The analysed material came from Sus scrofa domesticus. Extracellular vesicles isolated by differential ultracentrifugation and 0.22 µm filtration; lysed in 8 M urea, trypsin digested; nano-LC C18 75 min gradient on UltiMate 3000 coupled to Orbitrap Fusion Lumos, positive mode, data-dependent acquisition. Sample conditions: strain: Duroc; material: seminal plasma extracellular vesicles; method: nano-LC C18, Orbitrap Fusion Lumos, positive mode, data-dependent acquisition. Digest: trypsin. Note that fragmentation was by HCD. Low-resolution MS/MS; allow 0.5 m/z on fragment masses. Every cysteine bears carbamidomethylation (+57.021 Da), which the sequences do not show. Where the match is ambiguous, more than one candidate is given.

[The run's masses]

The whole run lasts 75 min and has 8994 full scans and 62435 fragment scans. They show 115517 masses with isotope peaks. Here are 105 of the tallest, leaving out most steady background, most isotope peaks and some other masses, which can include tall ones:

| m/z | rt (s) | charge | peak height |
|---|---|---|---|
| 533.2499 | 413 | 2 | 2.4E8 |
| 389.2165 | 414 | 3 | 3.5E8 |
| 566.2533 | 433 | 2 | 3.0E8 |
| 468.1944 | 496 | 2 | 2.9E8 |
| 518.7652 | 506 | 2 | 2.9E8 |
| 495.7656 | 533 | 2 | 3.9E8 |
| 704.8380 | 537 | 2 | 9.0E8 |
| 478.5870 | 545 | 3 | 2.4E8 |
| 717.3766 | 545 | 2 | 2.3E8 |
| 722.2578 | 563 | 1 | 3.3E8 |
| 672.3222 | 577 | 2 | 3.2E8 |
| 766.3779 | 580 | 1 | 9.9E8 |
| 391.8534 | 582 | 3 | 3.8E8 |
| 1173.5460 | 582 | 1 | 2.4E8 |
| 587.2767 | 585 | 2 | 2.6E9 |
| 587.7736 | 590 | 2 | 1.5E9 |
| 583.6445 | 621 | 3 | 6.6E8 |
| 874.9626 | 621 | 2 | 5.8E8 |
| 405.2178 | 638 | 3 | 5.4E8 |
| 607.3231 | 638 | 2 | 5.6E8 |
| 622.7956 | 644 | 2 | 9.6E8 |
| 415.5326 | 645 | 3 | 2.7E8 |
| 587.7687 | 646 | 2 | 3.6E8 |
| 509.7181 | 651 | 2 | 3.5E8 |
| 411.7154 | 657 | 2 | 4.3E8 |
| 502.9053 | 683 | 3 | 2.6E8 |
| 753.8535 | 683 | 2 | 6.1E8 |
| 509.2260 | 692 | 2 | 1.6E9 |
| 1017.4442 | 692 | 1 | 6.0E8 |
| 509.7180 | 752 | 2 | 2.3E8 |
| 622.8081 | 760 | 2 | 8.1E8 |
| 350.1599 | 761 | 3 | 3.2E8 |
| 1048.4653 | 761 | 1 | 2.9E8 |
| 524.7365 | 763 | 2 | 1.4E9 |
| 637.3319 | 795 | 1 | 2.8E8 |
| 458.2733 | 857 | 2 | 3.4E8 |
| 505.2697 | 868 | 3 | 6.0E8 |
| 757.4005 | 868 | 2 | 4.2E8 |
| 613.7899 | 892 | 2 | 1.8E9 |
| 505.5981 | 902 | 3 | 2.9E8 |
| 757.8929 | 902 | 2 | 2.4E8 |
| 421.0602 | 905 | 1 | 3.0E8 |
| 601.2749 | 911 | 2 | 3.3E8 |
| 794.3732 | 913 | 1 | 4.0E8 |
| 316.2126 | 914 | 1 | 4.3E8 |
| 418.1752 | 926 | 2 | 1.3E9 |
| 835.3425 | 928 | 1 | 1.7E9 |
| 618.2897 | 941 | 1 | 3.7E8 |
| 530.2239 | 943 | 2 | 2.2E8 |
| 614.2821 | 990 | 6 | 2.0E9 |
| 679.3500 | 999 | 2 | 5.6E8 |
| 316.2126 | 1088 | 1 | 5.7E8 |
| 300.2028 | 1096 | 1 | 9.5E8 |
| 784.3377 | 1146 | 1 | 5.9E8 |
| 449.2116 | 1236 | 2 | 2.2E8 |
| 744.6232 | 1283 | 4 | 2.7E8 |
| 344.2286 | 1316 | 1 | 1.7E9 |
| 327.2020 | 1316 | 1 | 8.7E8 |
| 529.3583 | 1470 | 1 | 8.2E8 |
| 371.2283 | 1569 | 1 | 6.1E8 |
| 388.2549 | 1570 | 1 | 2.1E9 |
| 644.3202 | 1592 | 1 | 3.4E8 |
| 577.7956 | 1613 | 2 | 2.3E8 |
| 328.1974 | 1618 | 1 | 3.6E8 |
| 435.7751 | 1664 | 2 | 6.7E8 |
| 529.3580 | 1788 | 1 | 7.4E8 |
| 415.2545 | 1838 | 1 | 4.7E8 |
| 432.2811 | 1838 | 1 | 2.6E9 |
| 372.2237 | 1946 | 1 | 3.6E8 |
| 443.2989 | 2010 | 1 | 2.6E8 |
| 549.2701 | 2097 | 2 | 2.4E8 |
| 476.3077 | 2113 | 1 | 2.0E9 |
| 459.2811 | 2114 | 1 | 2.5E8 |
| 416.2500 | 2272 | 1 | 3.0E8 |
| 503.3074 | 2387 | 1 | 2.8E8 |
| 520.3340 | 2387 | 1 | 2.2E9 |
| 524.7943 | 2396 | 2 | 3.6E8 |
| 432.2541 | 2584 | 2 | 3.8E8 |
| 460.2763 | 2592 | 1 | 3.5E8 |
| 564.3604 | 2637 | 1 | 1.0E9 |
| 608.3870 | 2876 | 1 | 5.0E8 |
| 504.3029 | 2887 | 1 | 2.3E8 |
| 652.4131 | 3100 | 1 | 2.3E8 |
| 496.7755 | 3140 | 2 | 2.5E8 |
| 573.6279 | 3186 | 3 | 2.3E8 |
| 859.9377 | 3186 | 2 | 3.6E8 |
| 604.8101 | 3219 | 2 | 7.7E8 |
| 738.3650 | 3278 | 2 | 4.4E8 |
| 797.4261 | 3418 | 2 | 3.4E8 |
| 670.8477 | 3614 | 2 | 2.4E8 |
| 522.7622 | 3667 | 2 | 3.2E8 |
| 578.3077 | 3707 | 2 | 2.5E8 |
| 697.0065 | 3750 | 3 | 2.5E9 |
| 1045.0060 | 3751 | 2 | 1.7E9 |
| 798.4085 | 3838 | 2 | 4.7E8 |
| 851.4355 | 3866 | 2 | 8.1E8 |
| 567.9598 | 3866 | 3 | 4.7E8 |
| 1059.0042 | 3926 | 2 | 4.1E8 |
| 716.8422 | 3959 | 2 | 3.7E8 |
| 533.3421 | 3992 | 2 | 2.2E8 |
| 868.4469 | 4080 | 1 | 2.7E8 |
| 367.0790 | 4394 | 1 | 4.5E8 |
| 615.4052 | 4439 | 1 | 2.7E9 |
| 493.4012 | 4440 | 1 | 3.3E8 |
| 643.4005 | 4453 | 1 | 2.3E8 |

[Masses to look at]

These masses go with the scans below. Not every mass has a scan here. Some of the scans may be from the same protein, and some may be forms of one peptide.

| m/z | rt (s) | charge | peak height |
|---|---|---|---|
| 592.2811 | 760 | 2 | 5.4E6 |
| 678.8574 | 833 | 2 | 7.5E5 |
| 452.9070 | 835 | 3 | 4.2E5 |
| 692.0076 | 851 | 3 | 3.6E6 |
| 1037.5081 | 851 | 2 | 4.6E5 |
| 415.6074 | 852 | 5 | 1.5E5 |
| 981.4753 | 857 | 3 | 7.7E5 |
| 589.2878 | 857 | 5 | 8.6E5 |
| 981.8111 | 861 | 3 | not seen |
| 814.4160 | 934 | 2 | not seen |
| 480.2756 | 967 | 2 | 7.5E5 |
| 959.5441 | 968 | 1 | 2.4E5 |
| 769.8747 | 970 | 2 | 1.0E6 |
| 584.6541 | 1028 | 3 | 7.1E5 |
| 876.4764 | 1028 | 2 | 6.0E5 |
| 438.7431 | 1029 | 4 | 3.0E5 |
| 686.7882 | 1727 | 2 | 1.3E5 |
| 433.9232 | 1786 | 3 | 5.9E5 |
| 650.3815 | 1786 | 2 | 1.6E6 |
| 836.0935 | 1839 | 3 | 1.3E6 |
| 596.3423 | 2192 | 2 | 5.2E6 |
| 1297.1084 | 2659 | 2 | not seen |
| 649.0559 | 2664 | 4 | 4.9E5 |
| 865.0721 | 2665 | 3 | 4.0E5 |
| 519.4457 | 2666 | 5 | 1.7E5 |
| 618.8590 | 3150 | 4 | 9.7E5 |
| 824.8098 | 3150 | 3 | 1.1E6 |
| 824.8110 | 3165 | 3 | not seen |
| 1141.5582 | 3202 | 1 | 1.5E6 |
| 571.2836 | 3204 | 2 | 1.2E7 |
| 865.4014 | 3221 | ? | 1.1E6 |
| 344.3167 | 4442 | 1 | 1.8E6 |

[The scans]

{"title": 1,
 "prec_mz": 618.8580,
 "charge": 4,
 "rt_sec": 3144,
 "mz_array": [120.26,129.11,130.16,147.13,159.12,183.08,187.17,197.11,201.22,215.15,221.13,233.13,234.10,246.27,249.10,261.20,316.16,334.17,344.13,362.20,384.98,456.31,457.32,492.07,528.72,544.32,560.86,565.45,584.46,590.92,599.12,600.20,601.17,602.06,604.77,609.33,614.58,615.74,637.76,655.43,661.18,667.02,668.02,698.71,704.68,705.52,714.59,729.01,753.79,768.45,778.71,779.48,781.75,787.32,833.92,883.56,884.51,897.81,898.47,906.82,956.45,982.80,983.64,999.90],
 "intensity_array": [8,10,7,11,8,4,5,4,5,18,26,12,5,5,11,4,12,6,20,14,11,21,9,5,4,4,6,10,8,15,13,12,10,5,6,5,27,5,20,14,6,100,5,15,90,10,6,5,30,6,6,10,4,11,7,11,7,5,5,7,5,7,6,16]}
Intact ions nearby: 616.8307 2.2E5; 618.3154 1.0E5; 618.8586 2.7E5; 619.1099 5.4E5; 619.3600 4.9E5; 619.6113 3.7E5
Candidates:
#1 [+42.0106]-ATFISVQQKKTSEVDLAKPLVK	secure, 99%
Source protein: Programmed cell death 6-interacting protein (PDCD6IP, A0A8D0Q6H0)
Peak assignments: 129.11 -> y1-H2O, 147.13 -> y1, 187.17 -> a2, 197.11 -> b2-H2O, 215.15 -> b2, 246.27 -> y2, 334.17 -> a3, 344.13 -> b3-H2O, 362.20 -> b3, 384.98 -> y7^2, 456.31 -> y4, 457.32 -> y4 iso1, 544.32 -> b5-H2O, 584.46 -> y5, 590.92 -> y11-H2O^2, 614.58 -> parent-H2O^4, 637.76 -> b11^2 or y17^3, 655.43 -> y6, 667.02 -> y18^3, 704.68 -> y19^3, 714.59 -> y13^2, 753.79 -> y20^3, 768.45 -> y7, 778.71 -> y14^2, 883.56 -> y8, 884.51 -> y8 iso1

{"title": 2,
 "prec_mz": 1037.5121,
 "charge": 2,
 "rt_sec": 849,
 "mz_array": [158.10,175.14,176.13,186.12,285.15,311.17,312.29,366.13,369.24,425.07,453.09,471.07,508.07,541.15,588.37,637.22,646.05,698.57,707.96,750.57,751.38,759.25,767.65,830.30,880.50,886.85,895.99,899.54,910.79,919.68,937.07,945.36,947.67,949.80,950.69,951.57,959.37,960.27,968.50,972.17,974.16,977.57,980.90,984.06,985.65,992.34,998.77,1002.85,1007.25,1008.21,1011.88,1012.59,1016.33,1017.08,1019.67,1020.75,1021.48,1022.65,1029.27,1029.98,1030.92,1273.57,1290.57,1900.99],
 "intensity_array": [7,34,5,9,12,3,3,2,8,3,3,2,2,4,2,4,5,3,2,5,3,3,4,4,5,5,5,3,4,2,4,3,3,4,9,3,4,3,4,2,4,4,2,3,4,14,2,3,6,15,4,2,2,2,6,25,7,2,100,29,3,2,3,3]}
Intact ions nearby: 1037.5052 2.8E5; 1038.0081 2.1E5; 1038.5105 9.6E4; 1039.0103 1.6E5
Candidates:
#1 NAVNAANECYSINKRGHR	secure, 99%
Source protein: Uncharacterized protein (A0A287AJR1)
Peak assignments: 175.14 -> y1, 186.12 -> b2, 285.15 -> b3, 369.24 -> y3, 453.09 -> b5-NH3, 541.15 -> b6, 646.05 -> y10^2, 880.50 -> y7, 950.69 -> b17^2 or y8-NH3, 1273.57 -> y10-NH3

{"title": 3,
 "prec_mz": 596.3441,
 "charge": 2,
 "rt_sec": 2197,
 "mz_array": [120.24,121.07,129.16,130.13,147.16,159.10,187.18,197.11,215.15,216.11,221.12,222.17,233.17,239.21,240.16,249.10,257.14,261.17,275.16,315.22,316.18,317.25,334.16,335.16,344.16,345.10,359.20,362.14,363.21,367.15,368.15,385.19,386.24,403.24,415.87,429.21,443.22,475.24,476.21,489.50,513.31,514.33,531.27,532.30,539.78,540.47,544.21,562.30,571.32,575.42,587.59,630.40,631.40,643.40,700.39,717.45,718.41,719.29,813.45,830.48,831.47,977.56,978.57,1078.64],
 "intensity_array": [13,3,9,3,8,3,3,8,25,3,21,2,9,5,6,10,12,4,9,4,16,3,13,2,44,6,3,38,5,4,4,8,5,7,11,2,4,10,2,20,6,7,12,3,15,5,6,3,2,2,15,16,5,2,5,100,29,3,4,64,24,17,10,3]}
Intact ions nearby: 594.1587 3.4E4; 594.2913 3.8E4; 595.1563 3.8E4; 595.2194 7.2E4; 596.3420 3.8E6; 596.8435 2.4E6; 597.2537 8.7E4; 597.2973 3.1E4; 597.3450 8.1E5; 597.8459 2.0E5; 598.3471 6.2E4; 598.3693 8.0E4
Against scan 1, this peptide measures about 1280.73 Da lighter. Shared peaks include that scan's b2, b3 and y1.
Candidates:
#1 [+42.0106]-ATFISVQQKK	secure, 99%
Source protein: Programmed cell death 6-interacting protein (PDCD6IP, A0A8D0Q6H0)
Peak assignments: 120.24 -> imm F, 129.16 -> y1-H2O, 147.16 -> y1, 187.18 -> a2, 197.11 -> b2-H2O, 215.15 -> b2, 257.14 -> y2-H2O, 275.16 -> y2, 316.18 -> y5^2, 334.16 -> a3, 344.16 -> b3-H2O, 359.20 -> y6^2, 362.14 -> b3, 363.21 -> b3 iso1, 385.19 -> y3-H2O, 403.24 -> y3, 415.87 -> y7^2, 475.24 -> b4, 476.21 -> b4 iso1, 489.50 -> y8^2, 513.31 -> y4-H2O, 531.27 -> y4, 532.30 -> y4 iso1, 539.78 -> y9^2, 544.21 -> b5-H2O, 562.30 -> b5, 587.59 -> parent-H2O^2, 630.40 -> y5, 631.40 -> y5 iso1, 643.40 -> b6-H2O, 700.39 -> y6-NH3, 717.45 -> y6, 718.41 -> y6 iso1, 813.45 -> y7-NH3, 830.48 -> y7, 831.47 -> y7 iso1, 977.56 -> y8, 978.57 -> y8 iso1, 1078.64 -> y9

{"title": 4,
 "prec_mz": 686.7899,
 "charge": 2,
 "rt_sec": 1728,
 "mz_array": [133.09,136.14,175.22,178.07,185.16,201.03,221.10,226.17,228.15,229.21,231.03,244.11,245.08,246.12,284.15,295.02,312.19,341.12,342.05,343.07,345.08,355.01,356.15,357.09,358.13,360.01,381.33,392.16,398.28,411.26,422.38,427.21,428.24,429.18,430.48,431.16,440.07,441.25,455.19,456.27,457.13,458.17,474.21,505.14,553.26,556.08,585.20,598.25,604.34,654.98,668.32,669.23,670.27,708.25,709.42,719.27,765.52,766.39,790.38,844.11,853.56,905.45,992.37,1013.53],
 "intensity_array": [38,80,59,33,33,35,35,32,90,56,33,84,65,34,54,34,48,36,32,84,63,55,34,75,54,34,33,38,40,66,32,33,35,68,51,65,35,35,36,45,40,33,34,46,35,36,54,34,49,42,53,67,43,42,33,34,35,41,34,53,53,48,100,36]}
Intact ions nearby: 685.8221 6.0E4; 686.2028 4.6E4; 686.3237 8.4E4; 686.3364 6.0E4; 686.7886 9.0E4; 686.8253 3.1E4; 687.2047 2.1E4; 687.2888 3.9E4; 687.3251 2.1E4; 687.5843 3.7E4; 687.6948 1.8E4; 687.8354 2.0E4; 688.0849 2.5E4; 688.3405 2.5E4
Candidates:
#1 YGCSDADVLCGR	probable, 90%
Source protein: Uncharacterized protein (A0A287AJR1)
Peak assignments: 175.22 -> y1, 221.10 -> b2, 381.33 -> b3, 392.16 -> y3, 505.14 -> y4, 604.34 -> y5, 719.27 -> y6, 790.38 -> y7, 905.45 -> y8, 992.37 -> y9

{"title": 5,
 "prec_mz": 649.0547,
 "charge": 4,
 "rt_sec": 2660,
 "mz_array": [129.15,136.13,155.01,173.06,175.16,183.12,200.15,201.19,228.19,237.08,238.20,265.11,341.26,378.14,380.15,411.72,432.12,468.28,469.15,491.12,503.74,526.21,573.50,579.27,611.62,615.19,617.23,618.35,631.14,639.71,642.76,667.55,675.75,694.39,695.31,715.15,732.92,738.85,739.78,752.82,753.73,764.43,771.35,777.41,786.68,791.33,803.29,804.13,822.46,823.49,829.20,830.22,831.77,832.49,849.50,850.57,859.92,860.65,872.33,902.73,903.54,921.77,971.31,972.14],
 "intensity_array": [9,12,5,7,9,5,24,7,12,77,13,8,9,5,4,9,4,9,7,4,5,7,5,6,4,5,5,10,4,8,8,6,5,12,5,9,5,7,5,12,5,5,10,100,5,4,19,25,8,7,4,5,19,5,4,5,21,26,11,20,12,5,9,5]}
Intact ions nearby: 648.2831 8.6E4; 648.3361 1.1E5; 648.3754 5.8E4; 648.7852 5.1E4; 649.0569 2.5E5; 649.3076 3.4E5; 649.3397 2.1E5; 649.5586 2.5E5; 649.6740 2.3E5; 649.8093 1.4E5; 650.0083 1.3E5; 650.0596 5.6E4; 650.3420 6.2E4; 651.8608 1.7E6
Candidates:
#1 TYDATTHFETTCDDIKDIYKR	secure, 99%
Source protein: a variant or close relative of Rab GDP dissociation inhibitor beta (GDI2, Q6Q7J2)
Peak assignments: 136.13 -> imm Y, 175.16 -> y1, 237.08 -> a2, 265.11 -> b2, 380.15 -> b3, 411.72 -> y6^2, 468.28 -> y7^2, 579.27 -> y4, 694.39 -> y5, 695.31 -> y5 iso1, 715.15 -> b12^2 or y17^3, 777.41 -> y19^3, 822.46 -> y6, 831.77 -> y20^3, 902.73 -> y14^2, 971.31 -> y15^2

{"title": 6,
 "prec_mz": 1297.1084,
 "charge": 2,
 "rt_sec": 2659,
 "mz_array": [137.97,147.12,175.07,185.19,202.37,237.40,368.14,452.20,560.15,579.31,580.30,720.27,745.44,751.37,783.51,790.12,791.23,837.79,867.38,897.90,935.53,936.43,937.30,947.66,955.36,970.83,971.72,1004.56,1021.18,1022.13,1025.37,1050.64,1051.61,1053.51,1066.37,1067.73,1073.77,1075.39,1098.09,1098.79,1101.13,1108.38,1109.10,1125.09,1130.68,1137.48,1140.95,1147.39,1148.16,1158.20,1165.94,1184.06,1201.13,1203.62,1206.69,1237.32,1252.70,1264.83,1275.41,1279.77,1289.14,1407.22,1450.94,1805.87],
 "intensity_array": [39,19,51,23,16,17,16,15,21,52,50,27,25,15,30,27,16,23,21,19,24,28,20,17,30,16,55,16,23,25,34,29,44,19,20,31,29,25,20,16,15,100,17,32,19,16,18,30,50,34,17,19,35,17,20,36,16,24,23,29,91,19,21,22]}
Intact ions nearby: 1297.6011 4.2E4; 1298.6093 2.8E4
The same neutral mass as scan 5, at another charge and at about the same time. Shared peaks include scan 5's y1, y4 and y15^2.
Candidates:
#1 TYDATTHFETTCDDIKDIYKR	secure, 99%
Source protein: a variant or close relative of Rab GDP dissociation inhibitor beta (GDI2, Q6Q7J2)
Peak assignments: 175.07 -> y1, 579.31 -> y4, 790.12 -> b7, 791.23 -> b7 iso1, 935.53 -> y7, 970.83 -> y15^2, 1050.64 -> y8, 1066.37 -> b9

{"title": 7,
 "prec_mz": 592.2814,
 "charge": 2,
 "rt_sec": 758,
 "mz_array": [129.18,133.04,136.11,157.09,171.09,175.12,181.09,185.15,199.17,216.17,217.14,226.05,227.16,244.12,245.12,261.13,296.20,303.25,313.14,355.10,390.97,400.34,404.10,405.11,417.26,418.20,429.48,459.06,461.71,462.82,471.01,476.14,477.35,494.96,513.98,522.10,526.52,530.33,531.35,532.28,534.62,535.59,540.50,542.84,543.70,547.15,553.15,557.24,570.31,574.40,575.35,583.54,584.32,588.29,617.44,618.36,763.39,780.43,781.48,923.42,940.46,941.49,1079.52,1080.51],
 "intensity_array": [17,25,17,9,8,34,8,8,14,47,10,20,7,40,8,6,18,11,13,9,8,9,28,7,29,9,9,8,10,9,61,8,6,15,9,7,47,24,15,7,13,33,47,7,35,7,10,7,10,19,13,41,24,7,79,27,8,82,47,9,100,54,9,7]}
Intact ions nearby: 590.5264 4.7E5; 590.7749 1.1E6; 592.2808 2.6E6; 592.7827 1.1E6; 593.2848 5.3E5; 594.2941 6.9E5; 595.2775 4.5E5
Candidates:
#1 NECYSINKR	secure, 99%
Source protein: Uncharacterized protein (A0A287AJR1)
Peak assignments: 136.11 -> imm Y, 157.09 -> y1-H2O, 175.12 -> y1, 216.17 -> a2, 226.05 -> b2-H2O, 244.12 -> b2, 303.25 -> y2, 390.97 -> y6^2, 404.10 -> b3, 405.11 -> b3 iso1, 417.26 -> y3, 418.20 -> y3 iso1, 471.01 -> y7^2, 530.33 -> y4, 535.59 -> y8^2, 583.54 -> parent-H2O^2, 617.44 -> y5, 618.36 -> y5 iso1, 763.39 -> y6-NH3, 780.43 -> y6, 781.48 -> y6 iso1, 923.42 -> y7-NH3, 940.46 -> y7, 941.49 -> y7 iso1

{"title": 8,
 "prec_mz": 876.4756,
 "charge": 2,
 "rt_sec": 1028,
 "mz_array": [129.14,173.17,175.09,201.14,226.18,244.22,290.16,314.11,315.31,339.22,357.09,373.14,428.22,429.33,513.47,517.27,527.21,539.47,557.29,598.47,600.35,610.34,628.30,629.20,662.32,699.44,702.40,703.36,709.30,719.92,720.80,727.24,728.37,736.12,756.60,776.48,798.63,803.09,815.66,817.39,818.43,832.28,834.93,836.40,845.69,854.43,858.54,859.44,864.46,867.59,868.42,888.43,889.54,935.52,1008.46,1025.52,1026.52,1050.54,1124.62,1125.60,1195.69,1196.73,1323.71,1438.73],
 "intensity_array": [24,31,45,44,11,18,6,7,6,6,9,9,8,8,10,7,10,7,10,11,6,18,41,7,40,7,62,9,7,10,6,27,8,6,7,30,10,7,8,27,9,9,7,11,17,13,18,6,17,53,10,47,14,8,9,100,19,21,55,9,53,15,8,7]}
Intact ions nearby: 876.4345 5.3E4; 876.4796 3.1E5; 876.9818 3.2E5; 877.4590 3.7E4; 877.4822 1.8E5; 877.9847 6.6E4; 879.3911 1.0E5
Candidates:
#1 TVLDKAVHADGQVKDR	secure, 99%
Source protein: Programmed cell death 6-interacting protein (PDCD6IP, A0A8D0Q6H0)
Peak assignments: 173.17 -> a2, 175.09 -> y1, 201.14 -> b2, 290.16 -> y2, 314.11 -> b3, 513.47 -> y9^2, 517.27 -> y4, 539.47 -> b5-H2O, 557.29 -> b5, 598.47 -> y11^2, 600.35 -> a6, 610.34 -> b6-H2O, 628.30 -> b6, 629.20 -> b6 iso1, 662.32 -> y12^2, 699.44 -> a7, 702.40 -> y6, 703.36 -> y6 iso1, 709.30 -> b7-H2O, 719.92 -> y13^2, 776.48 -> y14^2, 817.39 -> y7, 818.43 -> y7 iso1, 864.46 -> b8, 867.59 -> parent-H2O^2, 888.43 -> y8, 889.54 -> y8 iso1, 935.52 -> b9, 1008.46 -> y9-NH3, 1025.52 -> y9, 1026.52 -> y9 iso1, 1050.54 -> b10, 1124.62 -> y10, 1125.60 -> y10 iso1, 1195.69 -> y11, 1196.73 -> y11 iso1, 1323.71 -> y12, 1438.73 -> y13

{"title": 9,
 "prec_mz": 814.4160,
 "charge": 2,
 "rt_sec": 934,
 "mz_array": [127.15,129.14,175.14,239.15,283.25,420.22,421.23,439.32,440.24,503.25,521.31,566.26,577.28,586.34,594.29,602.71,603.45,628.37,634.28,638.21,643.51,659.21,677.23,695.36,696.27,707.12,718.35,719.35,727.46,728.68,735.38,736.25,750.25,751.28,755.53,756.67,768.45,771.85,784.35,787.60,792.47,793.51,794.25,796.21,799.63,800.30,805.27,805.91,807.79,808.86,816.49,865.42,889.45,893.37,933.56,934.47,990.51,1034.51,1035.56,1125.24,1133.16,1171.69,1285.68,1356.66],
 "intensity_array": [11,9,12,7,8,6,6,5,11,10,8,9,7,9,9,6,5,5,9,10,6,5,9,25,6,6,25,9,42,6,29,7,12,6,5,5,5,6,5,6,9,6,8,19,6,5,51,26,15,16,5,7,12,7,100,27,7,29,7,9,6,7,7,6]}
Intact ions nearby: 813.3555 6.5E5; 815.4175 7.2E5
Candidates:
#1 SSPAGGHTPTPPTPAPR	secure, 99%
Source protein: Programmed cell death 6-interacting protein (PDCD6IP, A0A8D0Q6H0)
Peak assignments: 175.14 -> y1 or b2, 439.32 -> b6-H2O, 440.24 -> y4, 566.26 -> a7, 586.34 -> y11^2, 594.29 -> b7, 634.28 -> y13-H2O^2 or b14-H2O^2, 638.21 -> y6, 677.23 -> b8-H2O, 695.36 -> b8, 696.27 -> b8 iso1, 727.46 -> y15^2 or b16^2, 735.38 -> y7, 736.25 -> y7 iso1, 792.47 -> b9, 805.27 -> parent-H2O^2, 865.42 -> a10, 893.37 -> b10, 933.56 -> y9, 934.47 -> y9 iso1, 990.51 -> b11, 1034.51 -> y10, 1035.56 -> y10 iso1, 1171.69 -> y11

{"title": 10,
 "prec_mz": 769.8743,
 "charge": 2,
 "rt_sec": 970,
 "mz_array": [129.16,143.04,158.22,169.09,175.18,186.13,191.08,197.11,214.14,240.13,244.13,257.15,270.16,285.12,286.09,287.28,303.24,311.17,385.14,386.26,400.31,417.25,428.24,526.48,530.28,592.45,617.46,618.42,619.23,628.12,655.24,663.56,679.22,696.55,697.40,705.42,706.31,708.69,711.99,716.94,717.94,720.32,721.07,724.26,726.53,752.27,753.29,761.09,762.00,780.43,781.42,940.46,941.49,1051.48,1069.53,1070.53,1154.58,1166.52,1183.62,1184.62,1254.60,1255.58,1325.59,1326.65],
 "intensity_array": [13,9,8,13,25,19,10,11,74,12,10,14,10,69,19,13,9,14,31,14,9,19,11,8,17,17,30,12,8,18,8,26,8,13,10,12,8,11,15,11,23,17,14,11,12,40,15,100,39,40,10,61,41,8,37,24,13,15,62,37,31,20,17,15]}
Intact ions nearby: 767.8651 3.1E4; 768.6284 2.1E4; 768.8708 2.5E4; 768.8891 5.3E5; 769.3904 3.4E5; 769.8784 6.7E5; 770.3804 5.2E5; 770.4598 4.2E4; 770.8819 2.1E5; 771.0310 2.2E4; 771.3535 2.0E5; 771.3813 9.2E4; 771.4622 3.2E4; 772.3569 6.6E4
Relative to scan 7, the neutral mass is about 355.19 Da heavier. The peaks in common include scan 7's y1, y2, y3, y4, y5, y6 and y7.
Candidates:
#1 VNAANECYSINKR	secure, 99%
Source protein: Uncharacterized protein (A0A287AJR1)
Peak assignments: 175.18 -> y1, 186.13 -> a2, 197.11 -> b2-NH3, 214.14 -> b2, 257.15 -> a3, 285.12 -> b3, 303.24 -> y2, 400.31 -> y3-NH3, 417.25 -> y3, 526.48 -> y8-H2O^2, 530.28 -> y4, 592.45 -> y9^2, 617.46 -> y5, 618.42 -> y5 iso1, 663.56 -> y11^2, 720.32 -> y12^2, 761.09 -> parent-H2O^2, 780.43 -> y6, 781.42 -> y6 iso1, 940.46 -> y7, 941.49 -> y7 iso1, 1051.48 -> y8-H2O, 1069.53 -> y8, 1070.53 -> y8 iso1, 1166.52 -> y9-NH3, 1183.62 -> y9, 1184.62 -> y9 iso1, 1254.60 -> y10, 1255.58 -> y10 iso1, 1325.59 -> y11, 1326.65 -> y11 iso1

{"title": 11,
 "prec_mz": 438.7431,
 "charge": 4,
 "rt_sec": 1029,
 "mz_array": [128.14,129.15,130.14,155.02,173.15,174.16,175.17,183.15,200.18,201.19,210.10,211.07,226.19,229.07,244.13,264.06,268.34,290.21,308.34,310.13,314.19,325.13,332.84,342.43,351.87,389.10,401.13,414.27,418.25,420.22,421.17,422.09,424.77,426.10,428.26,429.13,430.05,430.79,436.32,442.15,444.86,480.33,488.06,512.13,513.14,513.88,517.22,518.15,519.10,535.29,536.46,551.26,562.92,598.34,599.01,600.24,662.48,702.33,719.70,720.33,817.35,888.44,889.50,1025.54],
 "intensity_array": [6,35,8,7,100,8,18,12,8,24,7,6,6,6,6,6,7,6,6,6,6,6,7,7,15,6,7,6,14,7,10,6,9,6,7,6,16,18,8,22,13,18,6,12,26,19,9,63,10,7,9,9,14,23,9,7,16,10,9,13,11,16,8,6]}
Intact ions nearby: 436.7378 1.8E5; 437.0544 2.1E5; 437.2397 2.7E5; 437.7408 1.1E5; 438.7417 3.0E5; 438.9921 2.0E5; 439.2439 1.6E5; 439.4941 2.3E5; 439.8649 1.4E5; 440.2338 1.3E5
Same neutral mass as scan 8, at another charge and at about the same time. Shared peaks include that scan's y6, y7, y8, y9, y9^2, y11^2, y12^2 and y13^2.
Candidates:
#1 TVLDKAVHADGQVKDR	secure, 99%
Source protein: Programmed cell death 6-interacting protein (PDCD6IP, A0A8D0Q6H0)
Peak assignments: 173.15 -> a2, 175.17 -> y1, 183.15 -> b2-H2O, 201.19 -> b2, 290.21 -> y2, 314.19 -> b3, 351.87 -> y6^2, 418.25 -> y3, 442.15 -> y12^3, 444.86 -> y8^2, 480.33 -> y13^3, 513.14 -> y9^2, 517.22 -> y4, 518.15 -> y14^3, 551.26 -> y15^3, 562.92 -> y10^2, 598.34 -> y11^2, 662.48 -> y12^2, 702.33 -> y6, 720.33 -> y13^2, 817.35 -> y7, 888.44 -> y8, 889.50 -> y8 iso1, 1025.54 -> y9

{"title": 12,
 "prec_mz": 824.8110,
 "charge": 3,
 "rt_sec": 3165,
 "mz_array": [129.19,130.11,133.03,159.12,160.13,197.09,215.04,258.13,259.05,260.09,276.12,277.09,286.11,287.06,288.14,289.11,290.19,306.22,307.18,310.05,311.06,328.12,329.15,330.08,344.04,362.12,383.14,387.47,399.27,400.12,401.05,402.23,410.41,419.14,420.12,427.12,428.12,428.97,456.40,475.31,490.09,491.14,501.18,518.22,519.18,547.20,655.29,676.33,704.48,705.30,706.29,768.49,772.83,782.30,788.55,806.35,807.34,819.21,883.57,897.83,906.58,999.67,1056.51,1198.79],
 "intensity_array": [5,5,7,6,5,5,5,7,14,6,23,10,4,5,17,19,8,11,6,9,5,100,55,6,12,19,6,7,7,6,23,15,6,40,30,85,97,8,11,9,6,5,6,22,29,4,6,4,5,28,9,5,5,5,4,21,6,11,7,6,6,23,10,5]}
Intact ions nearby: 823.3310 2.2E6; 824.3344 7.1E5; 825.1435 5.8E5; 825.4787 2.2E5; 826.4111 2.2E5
The same neutral mass as scan 1, in a different charge state and at about the same time. Recurring here: scan 1's b2, b3, y4, y6, y7 and y8.
Candidates:
#1 [+42.0106]-ATFISVQQKKTSEVDLAKPLVK	probable, 90%
Source protein: Programmed cell death 6-interacting protein (PDCD6IP, A0A8D0Q6H0)
Peak assignments: 129.19 -> y1-H2O, 197.09 -> b2-H2O, 215.04 -> b2, 328.12 -> y6^2, 362.12 -> b3, 428.12 -> y12-H2O^3, 456.40 -> y4, 475.31 -> b4, 655.29 -> y6, 768.49 -> y7, 819.21 -> parent-H2O^3, 883.57 -> y8, 906.58 -> y16^2, 999.67 -> y18^2, 1056.51 -> y19^2, 1198.79 -> y11

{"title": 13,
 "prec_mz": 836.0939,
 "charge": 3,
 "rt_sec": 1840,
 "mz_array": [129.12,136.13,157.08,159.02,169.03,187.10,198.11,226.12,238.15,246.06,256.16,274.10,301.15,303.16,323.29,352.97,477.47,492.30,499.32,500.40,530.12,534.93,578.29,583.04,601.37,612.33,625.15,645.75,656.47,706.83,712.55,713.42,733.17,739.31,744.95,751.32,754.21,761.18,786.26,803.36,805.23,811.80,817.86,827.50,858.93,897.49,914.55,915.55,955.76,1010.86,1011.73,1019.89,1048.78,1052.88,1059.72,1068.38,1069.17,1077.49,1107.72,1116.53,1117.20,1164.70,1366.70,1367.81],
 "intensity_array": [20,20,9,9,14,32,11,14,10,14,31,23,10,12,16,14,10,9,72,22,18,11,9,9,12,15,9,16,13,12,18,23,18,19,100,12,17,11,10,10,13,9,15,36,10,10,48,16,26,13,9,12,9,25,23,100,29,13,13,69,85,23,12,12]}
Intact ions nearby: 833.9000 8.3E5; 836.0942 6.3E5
Candidates: not identified

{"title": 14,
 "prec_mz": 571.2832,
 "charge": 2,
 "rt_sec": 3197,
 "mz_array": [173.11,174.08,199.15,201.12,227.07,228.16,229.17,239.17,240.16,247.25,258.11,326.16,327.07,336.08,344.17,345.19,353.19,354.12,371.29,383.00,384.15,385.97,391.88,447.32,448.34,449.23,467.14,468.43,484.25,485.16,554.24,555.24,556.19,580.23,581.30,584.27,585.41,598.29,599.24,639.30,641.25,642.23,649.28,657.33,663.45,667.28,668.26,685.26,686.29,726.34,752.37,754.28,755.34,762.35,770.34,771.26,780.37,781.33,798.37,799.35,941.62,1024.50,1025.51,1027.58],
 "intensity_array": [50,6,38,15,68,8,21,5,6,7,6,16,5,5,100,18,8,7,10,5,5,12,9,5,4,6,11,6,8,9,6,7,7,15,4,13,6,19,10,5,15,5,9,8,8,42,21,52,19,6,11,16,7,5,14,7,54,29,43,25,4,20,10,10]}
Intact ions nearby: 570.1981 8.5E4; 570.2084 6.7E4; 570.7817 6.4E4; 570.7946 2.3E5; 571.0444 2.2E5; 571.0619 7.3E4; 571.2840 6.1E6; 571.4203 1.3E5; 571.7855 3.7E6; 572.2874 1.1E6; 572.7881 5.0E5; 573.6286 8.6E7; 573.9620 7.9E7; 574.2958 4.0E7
Candidates:
#1 SLMDHTIPEV	secure, 99%
Source protein: Syndecan binding protein (SDCBP, A0A8D1PT18)
Peak assignments: 173.11 -> a2, 201.12 -> b2, 229.17 -> y2-H2O, 247.25 -> y2, 326.16 -> y3-H2O, 344.17 -> y3, 447.32 -> b4, 584.27 -> b5, 585.41 -> b5 iso1, 657.33 -> a6, 667.28 -> b6-H2O, 668.26 -> b6-H2O iso1, 685.26 -> b6, 686.29 -> b6 iso1, 770.34 -> a7, 780.37 -> b7-H2O, 781.33 -> b7-H2O iso1, 798.37 -> b7, 799.35 -> b7 iso1, 1024.50 -> b9, 1025.51 -> b9 iso1

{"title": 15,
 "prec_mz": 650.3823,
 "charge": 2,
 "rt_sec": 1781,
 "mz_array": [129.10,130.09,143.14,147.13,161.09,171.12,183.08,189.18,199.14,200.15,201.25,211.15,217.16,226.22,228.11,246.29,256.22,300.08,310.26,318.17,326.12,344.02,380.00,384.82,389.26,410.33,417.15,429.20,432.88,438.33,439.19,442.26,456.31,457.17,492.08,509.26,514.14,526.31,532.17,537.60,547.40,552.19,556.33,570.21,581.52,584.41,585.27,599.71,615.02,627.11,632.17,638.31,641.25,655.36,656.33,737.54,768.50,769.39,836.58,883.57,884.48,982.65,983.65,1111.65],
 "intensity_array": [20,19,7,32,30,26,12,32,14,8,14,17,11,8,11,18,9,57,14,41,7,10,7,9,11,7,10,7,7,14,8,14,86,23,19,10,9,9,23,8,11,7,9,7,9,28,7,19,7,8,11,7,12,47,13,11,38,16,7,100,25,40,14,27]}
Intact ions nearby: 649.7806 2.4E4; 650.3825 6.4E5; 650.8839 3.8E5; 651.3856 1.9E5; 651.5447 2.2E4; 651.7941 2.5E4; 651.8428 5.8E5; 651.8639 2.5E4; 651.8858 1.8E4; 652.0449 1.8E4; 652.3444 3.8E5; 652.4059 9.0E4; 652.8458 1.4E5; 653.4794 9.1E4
Against scan 1, the neutral mass is about 1172.65 Da lighter. Recurring here: that scan's y1, y2, y4, y5, y6, y7, y7^2 and y8.
Candidates:
#1 TSEVDLAKPLVK	secure, 99%
Source protein: Programmed cell death 6-interacting protein (PDCD6IP, A0A8D0Q6H0)
Peak assignments: 129.10 -> y1-H2O, 147.13 -> y1, 161.09 -> a2, 171.12 -> b2-H2O, 189.18 -> b2, 228.11 -> y2-H2O, 246.29 -> y2, 300.08 -> b3-H2O, 318.17 -> b3, 384.82 -> y7^2, 389.26 -> a4, 417.15 -> b4, 438.33 -> y4-H2O, 442.26 -> y8^2, 456.31 -> y4, 457.17 -> y4 iso1, 492.08 -> y9^2, 514.14 -> b5-H2O, 532.17 -> b5, 556.33 -> y10^2, 584.41 -> y5, 585.27 -> y5 iso1, 638.31 -> y6-NH3, 641.25 -> parent-H2O^2, 655.36 -> y6, 656.33 -> y6 iso1, 768.50 -> y7, 769.39 -> y7 iso1, 883.57 -> y8, 884.48 -> y8 iso1, 982.65 -> y9, 983.65 -> y9 iso1, 1111.65 -> y10

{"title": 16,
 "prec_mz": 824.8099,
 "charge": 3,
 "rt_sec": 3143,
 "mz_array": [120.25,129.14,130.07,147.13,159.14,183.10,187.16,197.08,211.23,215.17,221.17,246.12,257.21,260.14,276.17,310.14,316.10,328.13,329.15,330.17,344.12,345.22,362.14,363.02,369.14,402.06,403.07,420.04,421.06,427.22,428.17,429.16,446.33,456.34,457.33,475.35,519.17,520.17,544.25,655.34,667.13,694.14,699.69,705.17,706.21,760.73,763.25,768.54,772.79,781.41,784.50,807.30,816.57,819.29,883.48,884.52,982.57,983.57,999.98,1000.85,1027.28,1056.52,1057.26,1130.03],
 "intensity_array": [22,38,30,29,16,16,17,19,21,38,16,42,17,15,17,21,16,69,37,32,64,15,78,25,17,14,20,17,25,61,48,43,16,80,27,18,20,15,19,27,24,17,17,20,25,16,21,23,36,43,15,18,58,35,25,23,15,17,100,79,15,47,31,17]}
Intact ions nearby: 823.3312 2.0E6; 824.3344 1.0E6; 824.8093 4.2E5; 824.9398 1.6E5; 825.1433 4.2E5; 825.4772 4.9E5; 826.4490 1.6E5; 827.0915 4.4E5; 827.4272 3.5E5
The same precursor as scan 12 and at about the same time. Shared peaks include scan 12's b2, b3, b4, y4, y6, y7, y8 and y19^2.
Candidates:
#1 [+42.0106]-ATFISVQQKKTSEVDLAKPLVK	secure, 99%
Source protein: Programmed cell death 6-interacting protein (PDCD6IP, A0A8D0Q6H0)
Peak assignments: 129.14 -> y1-H2O, 147.13 -> y1, 187.16 -> a2, 197.08 -> b2-H2O, 215.17 -> b2, 246.12 -> y2, 344.12 -> b3-H2O, 362.14 -> b3, 363.02 -> b3 iso1, 456.34 -> y4, 457.33 -> y4 iso1, 475.35 -> b4, 544.25 -> b5-H2O, 655.34 -> y6, 768.54 -> y7, 883.48 -> y8, 982.57 -> y9, 999.98 -> y18^2 or b18-H2O^2, 1056.52 -> y19^2, 1130.03 -> y20^2

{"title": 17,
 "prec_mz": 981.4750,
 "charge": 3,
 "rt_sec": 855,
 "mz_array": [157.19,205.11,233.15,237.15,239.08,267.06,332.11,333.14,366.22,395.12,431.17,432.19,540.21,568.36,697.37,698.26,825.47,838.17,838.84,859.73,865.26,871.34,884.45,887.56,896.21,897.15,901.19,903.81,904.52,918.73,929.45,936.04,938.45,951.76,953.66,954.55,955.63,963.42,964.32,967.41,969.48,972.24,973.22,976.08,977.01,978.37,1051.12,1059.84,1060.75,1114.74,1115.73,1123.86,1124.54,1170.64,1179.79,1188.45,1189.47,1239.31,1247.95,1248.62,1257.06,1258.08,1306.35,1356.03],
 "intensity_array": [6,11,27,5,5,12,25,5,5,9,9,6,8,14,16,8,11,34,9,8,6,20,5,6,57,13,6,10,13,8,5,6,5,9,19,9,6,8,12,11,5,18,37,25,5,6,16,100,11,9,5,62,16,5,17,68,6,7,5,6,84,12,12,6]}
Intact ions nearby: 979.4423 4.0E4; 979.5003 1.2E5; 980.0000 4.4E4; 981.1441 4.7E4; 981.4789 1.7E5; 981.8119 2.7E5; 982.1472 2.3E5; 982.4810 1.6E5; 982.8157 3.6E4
Candidates:
#1 TMVVHEKPDDLGRGGNEESTKTGNAGSR	probable, 90%
Source protein: Superoxide dismutase [Cu-Zn] (SOD1, P04178)
Peak assignments: 157.19 -> y1-H2O, 205.11 -> a2, 233.15 -> b2, 332.11 -> b3, 431.17 -> b4, 568.36 -> b5, 697.37 -> b6, 698.26 -> b6 iso1, 825.47 -> b7, 838.17 -> y24^3, 871.34 -> y25^3, 896.21 -> y18^2, 904.52 -> b8-H2O or y26^3, 918.73 -> b17^2, 953.66 -> y19^2, 978.37 -> y10, 1059.84 -> y21^2, 1114.74 -> y22-H2O^2, 1123.86 -> y22^2, 1124.54 -> a10, 1188.45 -> y23^2, 1248.62 -> b11-NH3, 1257.06 -> y24^2, 1306.35 -> y25^2, 1356.03 -> y26^2

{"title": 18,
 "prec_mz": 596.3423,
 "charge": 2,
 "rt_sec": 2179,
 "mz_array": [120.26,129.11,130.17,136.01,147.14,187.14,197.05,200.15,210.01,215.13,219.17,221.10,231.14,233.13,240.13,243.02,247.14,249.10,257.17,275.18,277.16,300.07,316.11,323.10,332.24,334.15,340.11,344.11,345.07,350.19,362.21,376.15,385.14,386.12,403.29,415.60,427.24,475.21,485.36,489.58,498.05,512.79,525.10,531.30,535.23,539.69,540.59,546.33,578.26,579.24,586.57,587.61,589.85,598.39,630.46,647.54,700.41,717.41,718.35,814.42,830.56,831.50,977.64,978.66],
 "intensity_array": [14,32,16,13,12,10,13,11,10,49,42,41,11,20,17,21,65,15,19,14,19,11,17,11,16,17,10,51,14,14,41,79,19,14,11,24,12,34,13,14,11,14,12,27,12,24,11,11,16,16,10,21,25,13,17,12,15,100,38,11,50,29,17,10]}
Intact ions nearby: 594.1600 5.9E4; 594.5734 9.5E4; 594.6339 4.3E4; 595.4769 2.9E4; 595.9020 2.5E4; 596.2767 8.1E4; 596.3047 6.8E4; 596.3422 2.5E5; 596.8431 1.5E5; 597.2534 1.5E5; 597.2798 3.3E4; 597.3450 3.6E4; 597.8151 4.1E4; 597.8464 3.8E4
Same precursor as scan 3 and at about the same time. Recurring here: scan 3's y1, y2, y3, y4, y5, y6, y7 and y8.
Candidates:
#1 [+42.0106]-ATFISVQQKK	secure, 99%
Source protein: Programmed cell death 6-interacting protein (PDCD6IP, A0A8D0Q6H0)
Peak assignments: 129.11 -> y1-H2O, 147.14 -> y1, 187.14 -> a2, 197.05 -> b2-H2O, 215.13 -> b2, 257.17 -> y2-H2O, 275.18 -> y2, 334.15 -> a3, 344.11 -> b3-H2O, 362.21 -> b3, 403.29 -> y3, 475.21 -> b4, 531.30 -> y4, 587.61 -> parent-H2O^2, 630.46 -> y5, 700.41 -> y6-NH3, 717.41 -> y6, 718.35 -> y6 iso1, 830.56 -> y7, 831.50 -> y7 iso1, 977.64 -> y8, 978.66 -> y8 iso1

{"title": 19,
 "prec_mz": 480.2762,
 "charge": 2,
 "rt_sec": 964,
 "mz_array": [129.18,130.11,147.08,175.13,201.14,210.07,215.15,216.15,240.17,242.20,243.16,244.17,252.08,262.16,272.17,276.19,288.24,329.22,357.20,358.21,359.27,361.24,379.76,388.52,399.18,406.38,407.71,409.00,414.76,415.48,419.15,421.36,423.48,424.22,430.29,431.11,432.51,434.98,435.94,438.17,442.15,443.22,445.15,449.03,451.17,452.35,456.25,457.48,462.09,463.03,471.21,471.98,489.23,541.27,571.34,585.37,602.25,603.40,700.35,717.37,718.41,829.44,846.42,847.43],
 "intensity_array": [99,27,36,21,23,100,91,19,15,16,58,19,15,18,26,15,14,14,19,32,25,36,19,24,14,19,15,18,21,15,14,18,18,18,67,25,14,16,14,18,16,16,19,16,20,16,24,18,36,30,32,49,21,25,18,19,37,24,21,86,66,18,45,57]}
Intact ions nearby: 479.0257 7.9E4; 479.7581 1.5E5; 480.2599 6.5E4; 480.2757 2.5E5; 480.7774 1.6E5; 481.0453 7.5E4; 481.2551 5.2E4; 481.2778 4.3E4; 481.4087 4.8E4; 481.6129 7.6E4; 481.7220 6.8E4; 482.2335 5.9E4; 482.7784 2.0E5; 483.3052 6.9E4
Candidates:
#1 LEDLKVDK	secure, 99%
Source protein: Syndecan binding protein (SDCBP, A0A8D1PT18)
Peak assignments: 147.08 -> y1, 215.15 -> a2, 243.16 -> b2, 262.16 -> y2, 358.21 -> b3, 361.24 -> y3, 489.23 -> y4, 571.34 -> a5, 585.37 -> y5-NH3, 602.25 -> y5, 700.35 -> y6-NH3, 717.37 -> y6, 829.44 -> y7-NH3, 846.42 -> y7

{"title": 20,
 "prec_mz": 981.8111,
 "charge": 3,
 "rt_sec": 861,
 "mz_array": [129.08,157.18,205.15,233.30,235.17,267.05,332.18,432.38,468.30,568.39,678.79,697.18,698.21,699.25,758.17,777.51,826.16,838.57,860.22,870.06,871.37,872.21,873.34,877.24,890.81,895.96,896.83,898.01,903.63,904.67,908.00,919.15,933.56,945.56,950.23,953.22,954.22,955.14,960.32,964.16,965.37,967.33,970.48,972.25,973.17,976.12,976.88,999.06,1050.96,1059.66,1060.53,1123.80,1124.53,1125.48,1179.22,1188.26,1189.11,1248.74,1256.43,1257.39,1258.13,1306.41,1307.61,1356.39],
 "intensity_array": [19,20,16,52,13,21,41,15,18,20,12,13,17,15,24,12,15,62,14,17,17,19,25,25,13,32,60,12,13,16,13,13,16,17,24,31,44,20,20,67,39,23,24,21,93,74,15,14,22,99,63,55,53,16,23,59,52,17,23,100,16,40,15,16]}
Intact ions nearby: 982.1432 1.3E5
Candidates:
#1 TMVVHEKPDDLGRGGNEESTKTGNAGSR picked at isotope +1	probable, 90%
Source protein: Superoxide dismutase [Cu-Zn] (SOD1, P04178)
Peak assignments: 157.18 -> y1-H2O, 205.15 -> a2, 233.30 -> b2, 332.18 -> b3, 568.39 -> b5, 697.18 -> b6, 871.37 -> y25^3, 895.96 -> y18^2, 953.22 -> y19^2, 1059.66 -> y21^2, 1123.80 -> y22^2, 1179.22 -> y23-H2O^2, 1188.26 -> y23^2, 1256.43 -> y24^2, 1306.41 -> y25^2

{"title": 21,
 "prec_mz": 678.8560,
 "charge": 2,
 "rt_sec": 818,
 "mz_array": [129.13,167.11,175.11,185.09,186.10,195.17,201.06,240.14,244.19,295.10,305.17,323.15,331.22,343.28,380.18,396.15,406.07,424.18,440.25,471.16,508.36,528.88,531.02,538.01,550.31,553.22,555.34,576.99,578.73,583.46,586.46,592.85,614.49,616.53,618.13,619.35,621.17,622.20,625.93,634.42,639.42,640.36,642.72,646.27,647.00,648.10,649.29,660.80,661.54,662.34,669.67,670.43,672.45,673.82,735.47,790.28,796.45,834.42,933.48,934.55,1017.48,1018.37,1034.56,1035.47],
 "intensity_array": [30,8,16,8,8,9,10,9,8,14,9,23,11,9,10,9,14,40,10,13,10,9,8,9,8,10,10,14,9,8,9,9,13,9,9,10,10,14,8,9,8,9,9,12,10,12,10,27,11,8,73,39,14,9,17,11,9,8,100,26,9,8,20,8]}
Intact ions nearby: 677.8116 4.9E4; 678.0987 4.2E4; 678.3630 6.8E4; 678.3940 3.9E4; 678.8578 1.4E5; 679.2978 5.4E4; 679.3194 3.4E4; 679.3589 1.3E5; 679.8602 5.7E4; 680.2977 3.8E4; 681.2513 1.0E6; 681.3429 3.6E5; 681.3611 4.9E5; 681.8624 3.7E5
Against scan 9, the neutral mass is about 271.12 Da lighter. Recurring here: that scan's y4, y7, y9, y10 and y11^2. Shifted by that mass: scan 9's b7 to 323.15 (b4 here), b8 to 424.18 (b5 here), b10 to 622.20 (b7 here).
Candidates:
#1 AGGHTPTPPTPAPR	secure, 99%
Source protein: Programmed cell death 6-interacting protein (PDCD6IP, A0A8D0Q6H0)
Peak assignments: 129.13 -> b2, 175.11 -> y1, 186.10 -> b3, 295.10 -> a4, 305.17 -> b4-H2O, 323.15 -> b4, 343.28 -> y3, 396.15 -> a5, 424.18 -> b5, 440.25 -> y4, 586.46 -> y11^2, 622.20 -> b7, 669.67 -> parent-H2O^2, 735.47 -> y7, 933.48 -> y9, 934.55 -> y9 iso1, 1017.48 -> y10-NH3, 1034.56 -> y10, 1035.47 -> y10 iso1

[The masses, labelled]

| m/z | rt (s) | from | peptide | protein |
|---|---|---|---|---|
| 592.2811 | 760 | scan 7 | NECYSINKR | Uncharacterized protein (A0A287AJR1) |
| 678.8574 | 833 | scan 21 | AGGHTPTPPTPAPR | PDCD6IP |
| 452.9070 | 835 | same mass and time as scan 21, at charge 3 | AGGHTPTPPTPAPR | PDCD6IP |
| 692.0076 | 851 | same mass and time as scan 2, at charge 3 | NAVNAANECYSINKRGHR | Uncharacterized protein (A0A287AJR1) |
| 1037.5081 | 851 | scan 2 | NAVNAANECYSINKRGHR | Uncharacterized protein (A0A287AJR1) |
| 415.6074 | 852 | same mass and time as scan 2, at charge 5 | NAVNAANECYSINKRGHR | Uncharacterized protein (A0A287AJR1) |
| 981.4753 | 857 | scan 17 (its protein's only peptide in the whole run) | TMVVHEKPDDLGRGGNEESTKTGNAGSR | SOD1 (rests on one peptide) |
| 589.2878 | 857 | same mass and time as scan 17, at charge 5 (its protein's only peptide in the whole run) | TMVVHEKPDDLGRGGNEESTKTGNAGSR | SOD1 (rests on one peptide) |
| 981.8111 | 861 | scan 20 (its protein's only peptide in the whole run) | TMVVHEKPDDLGRGGNEESTKTGNAGSR picked at isotope +1 | SOD1 (rests on one peptide) |
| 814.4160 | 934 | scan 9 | SSPAGGHTPTPPTPAPR | PDCD6IP |
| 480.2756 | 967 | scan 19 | LEDLKVDK | SDCBP |
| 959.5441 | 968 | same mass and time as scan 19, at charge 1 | LEDLKVDK | SDCBP |
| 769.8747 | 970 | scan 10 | VNAANECYSINKR | Uncharacterized protein (A0A287AJR1) |
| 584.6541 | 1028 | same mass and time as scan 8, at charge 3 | TVLDKAVHADGQVKDR | PDCD6IP |
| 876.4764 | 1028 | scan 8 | TVLDKAVHADGQVKDR | PDCD6IP |
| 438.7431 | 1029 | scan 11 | TVLDKAVHADGQVKDR | PDCD6IP |
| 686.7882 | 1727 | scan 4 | YGCSDADVLCGR | Uncharacterized protein (A0A287AJR1) |
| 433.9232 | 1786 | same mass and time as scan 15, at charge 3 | TSEVDLAKPLVK | PDCD6IP |
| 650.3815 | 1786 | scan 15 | TSEVDLAKPLVK | PDCD6IP |
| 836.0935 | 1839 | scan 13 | not assigned | - |
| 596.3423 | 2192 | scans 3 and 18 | [+42.0106]-ATFISVQQKK | PDCD6IP |
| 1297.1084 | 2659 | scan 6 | TYDATTHFETTCDDIKDIYKR | a variant or close relative of GDI2 |
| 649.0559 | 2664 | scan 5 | TYDATTHFETTCDDIKDIYKR | a variant or close relative of GDI2 |
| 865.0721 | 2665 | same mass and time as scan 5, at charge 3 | TYDATTHFETTCDDIKDIYKR | a variant or close relative of GDI2 |
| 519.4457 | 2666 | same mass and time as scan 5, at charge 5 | TYDATTHFETTCDDIKDIYKR | a variant or close relative of GDI2 |
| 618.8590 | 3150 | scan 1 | [+42.0106]-ATFISVQQKKTSEVDLAKPLVK | PDCD6IP |
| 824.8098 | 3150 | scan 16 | [+42.0106]-ATFISVQQKKTSEVDLAKPLVK | PDCD6IP |
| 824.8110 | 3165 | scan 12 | [+42.0106]-ATFISVQQKKTSEVDLAKPLVK | PDCD6IP |
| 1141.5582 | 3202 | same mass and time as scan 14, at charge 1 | SLMDHTIPEV | SDCBP |
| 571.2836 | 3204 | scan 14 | SLMDHTIPEV | SDCBP |
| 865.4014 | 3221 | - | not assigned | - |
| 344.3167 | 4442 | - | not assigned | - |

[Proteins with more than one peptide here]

- Scans 1, 3, 8, 9, 11, 12, 15, 16, 18 and 21: 6 peptides of Programmed cell death 6-interacting protein (PDCD6IP, A0A8D0Q6H0). These scans cover residues 2-23, 502-517 and 734-750 of its 885 residues.
- Scans 2, 4, 7 and 10: 4 peptides of Uncharacterized protein (A0A287AJR1). These scans cover residues 522-539 and 553-564 of its 749 residues.
- Scans 14 and 19: 2 peptides of Syndecan binding protein (SDCBP, A0A8D1PT18). These scans cover residues 70-77 and 352-361 of its 361 residues.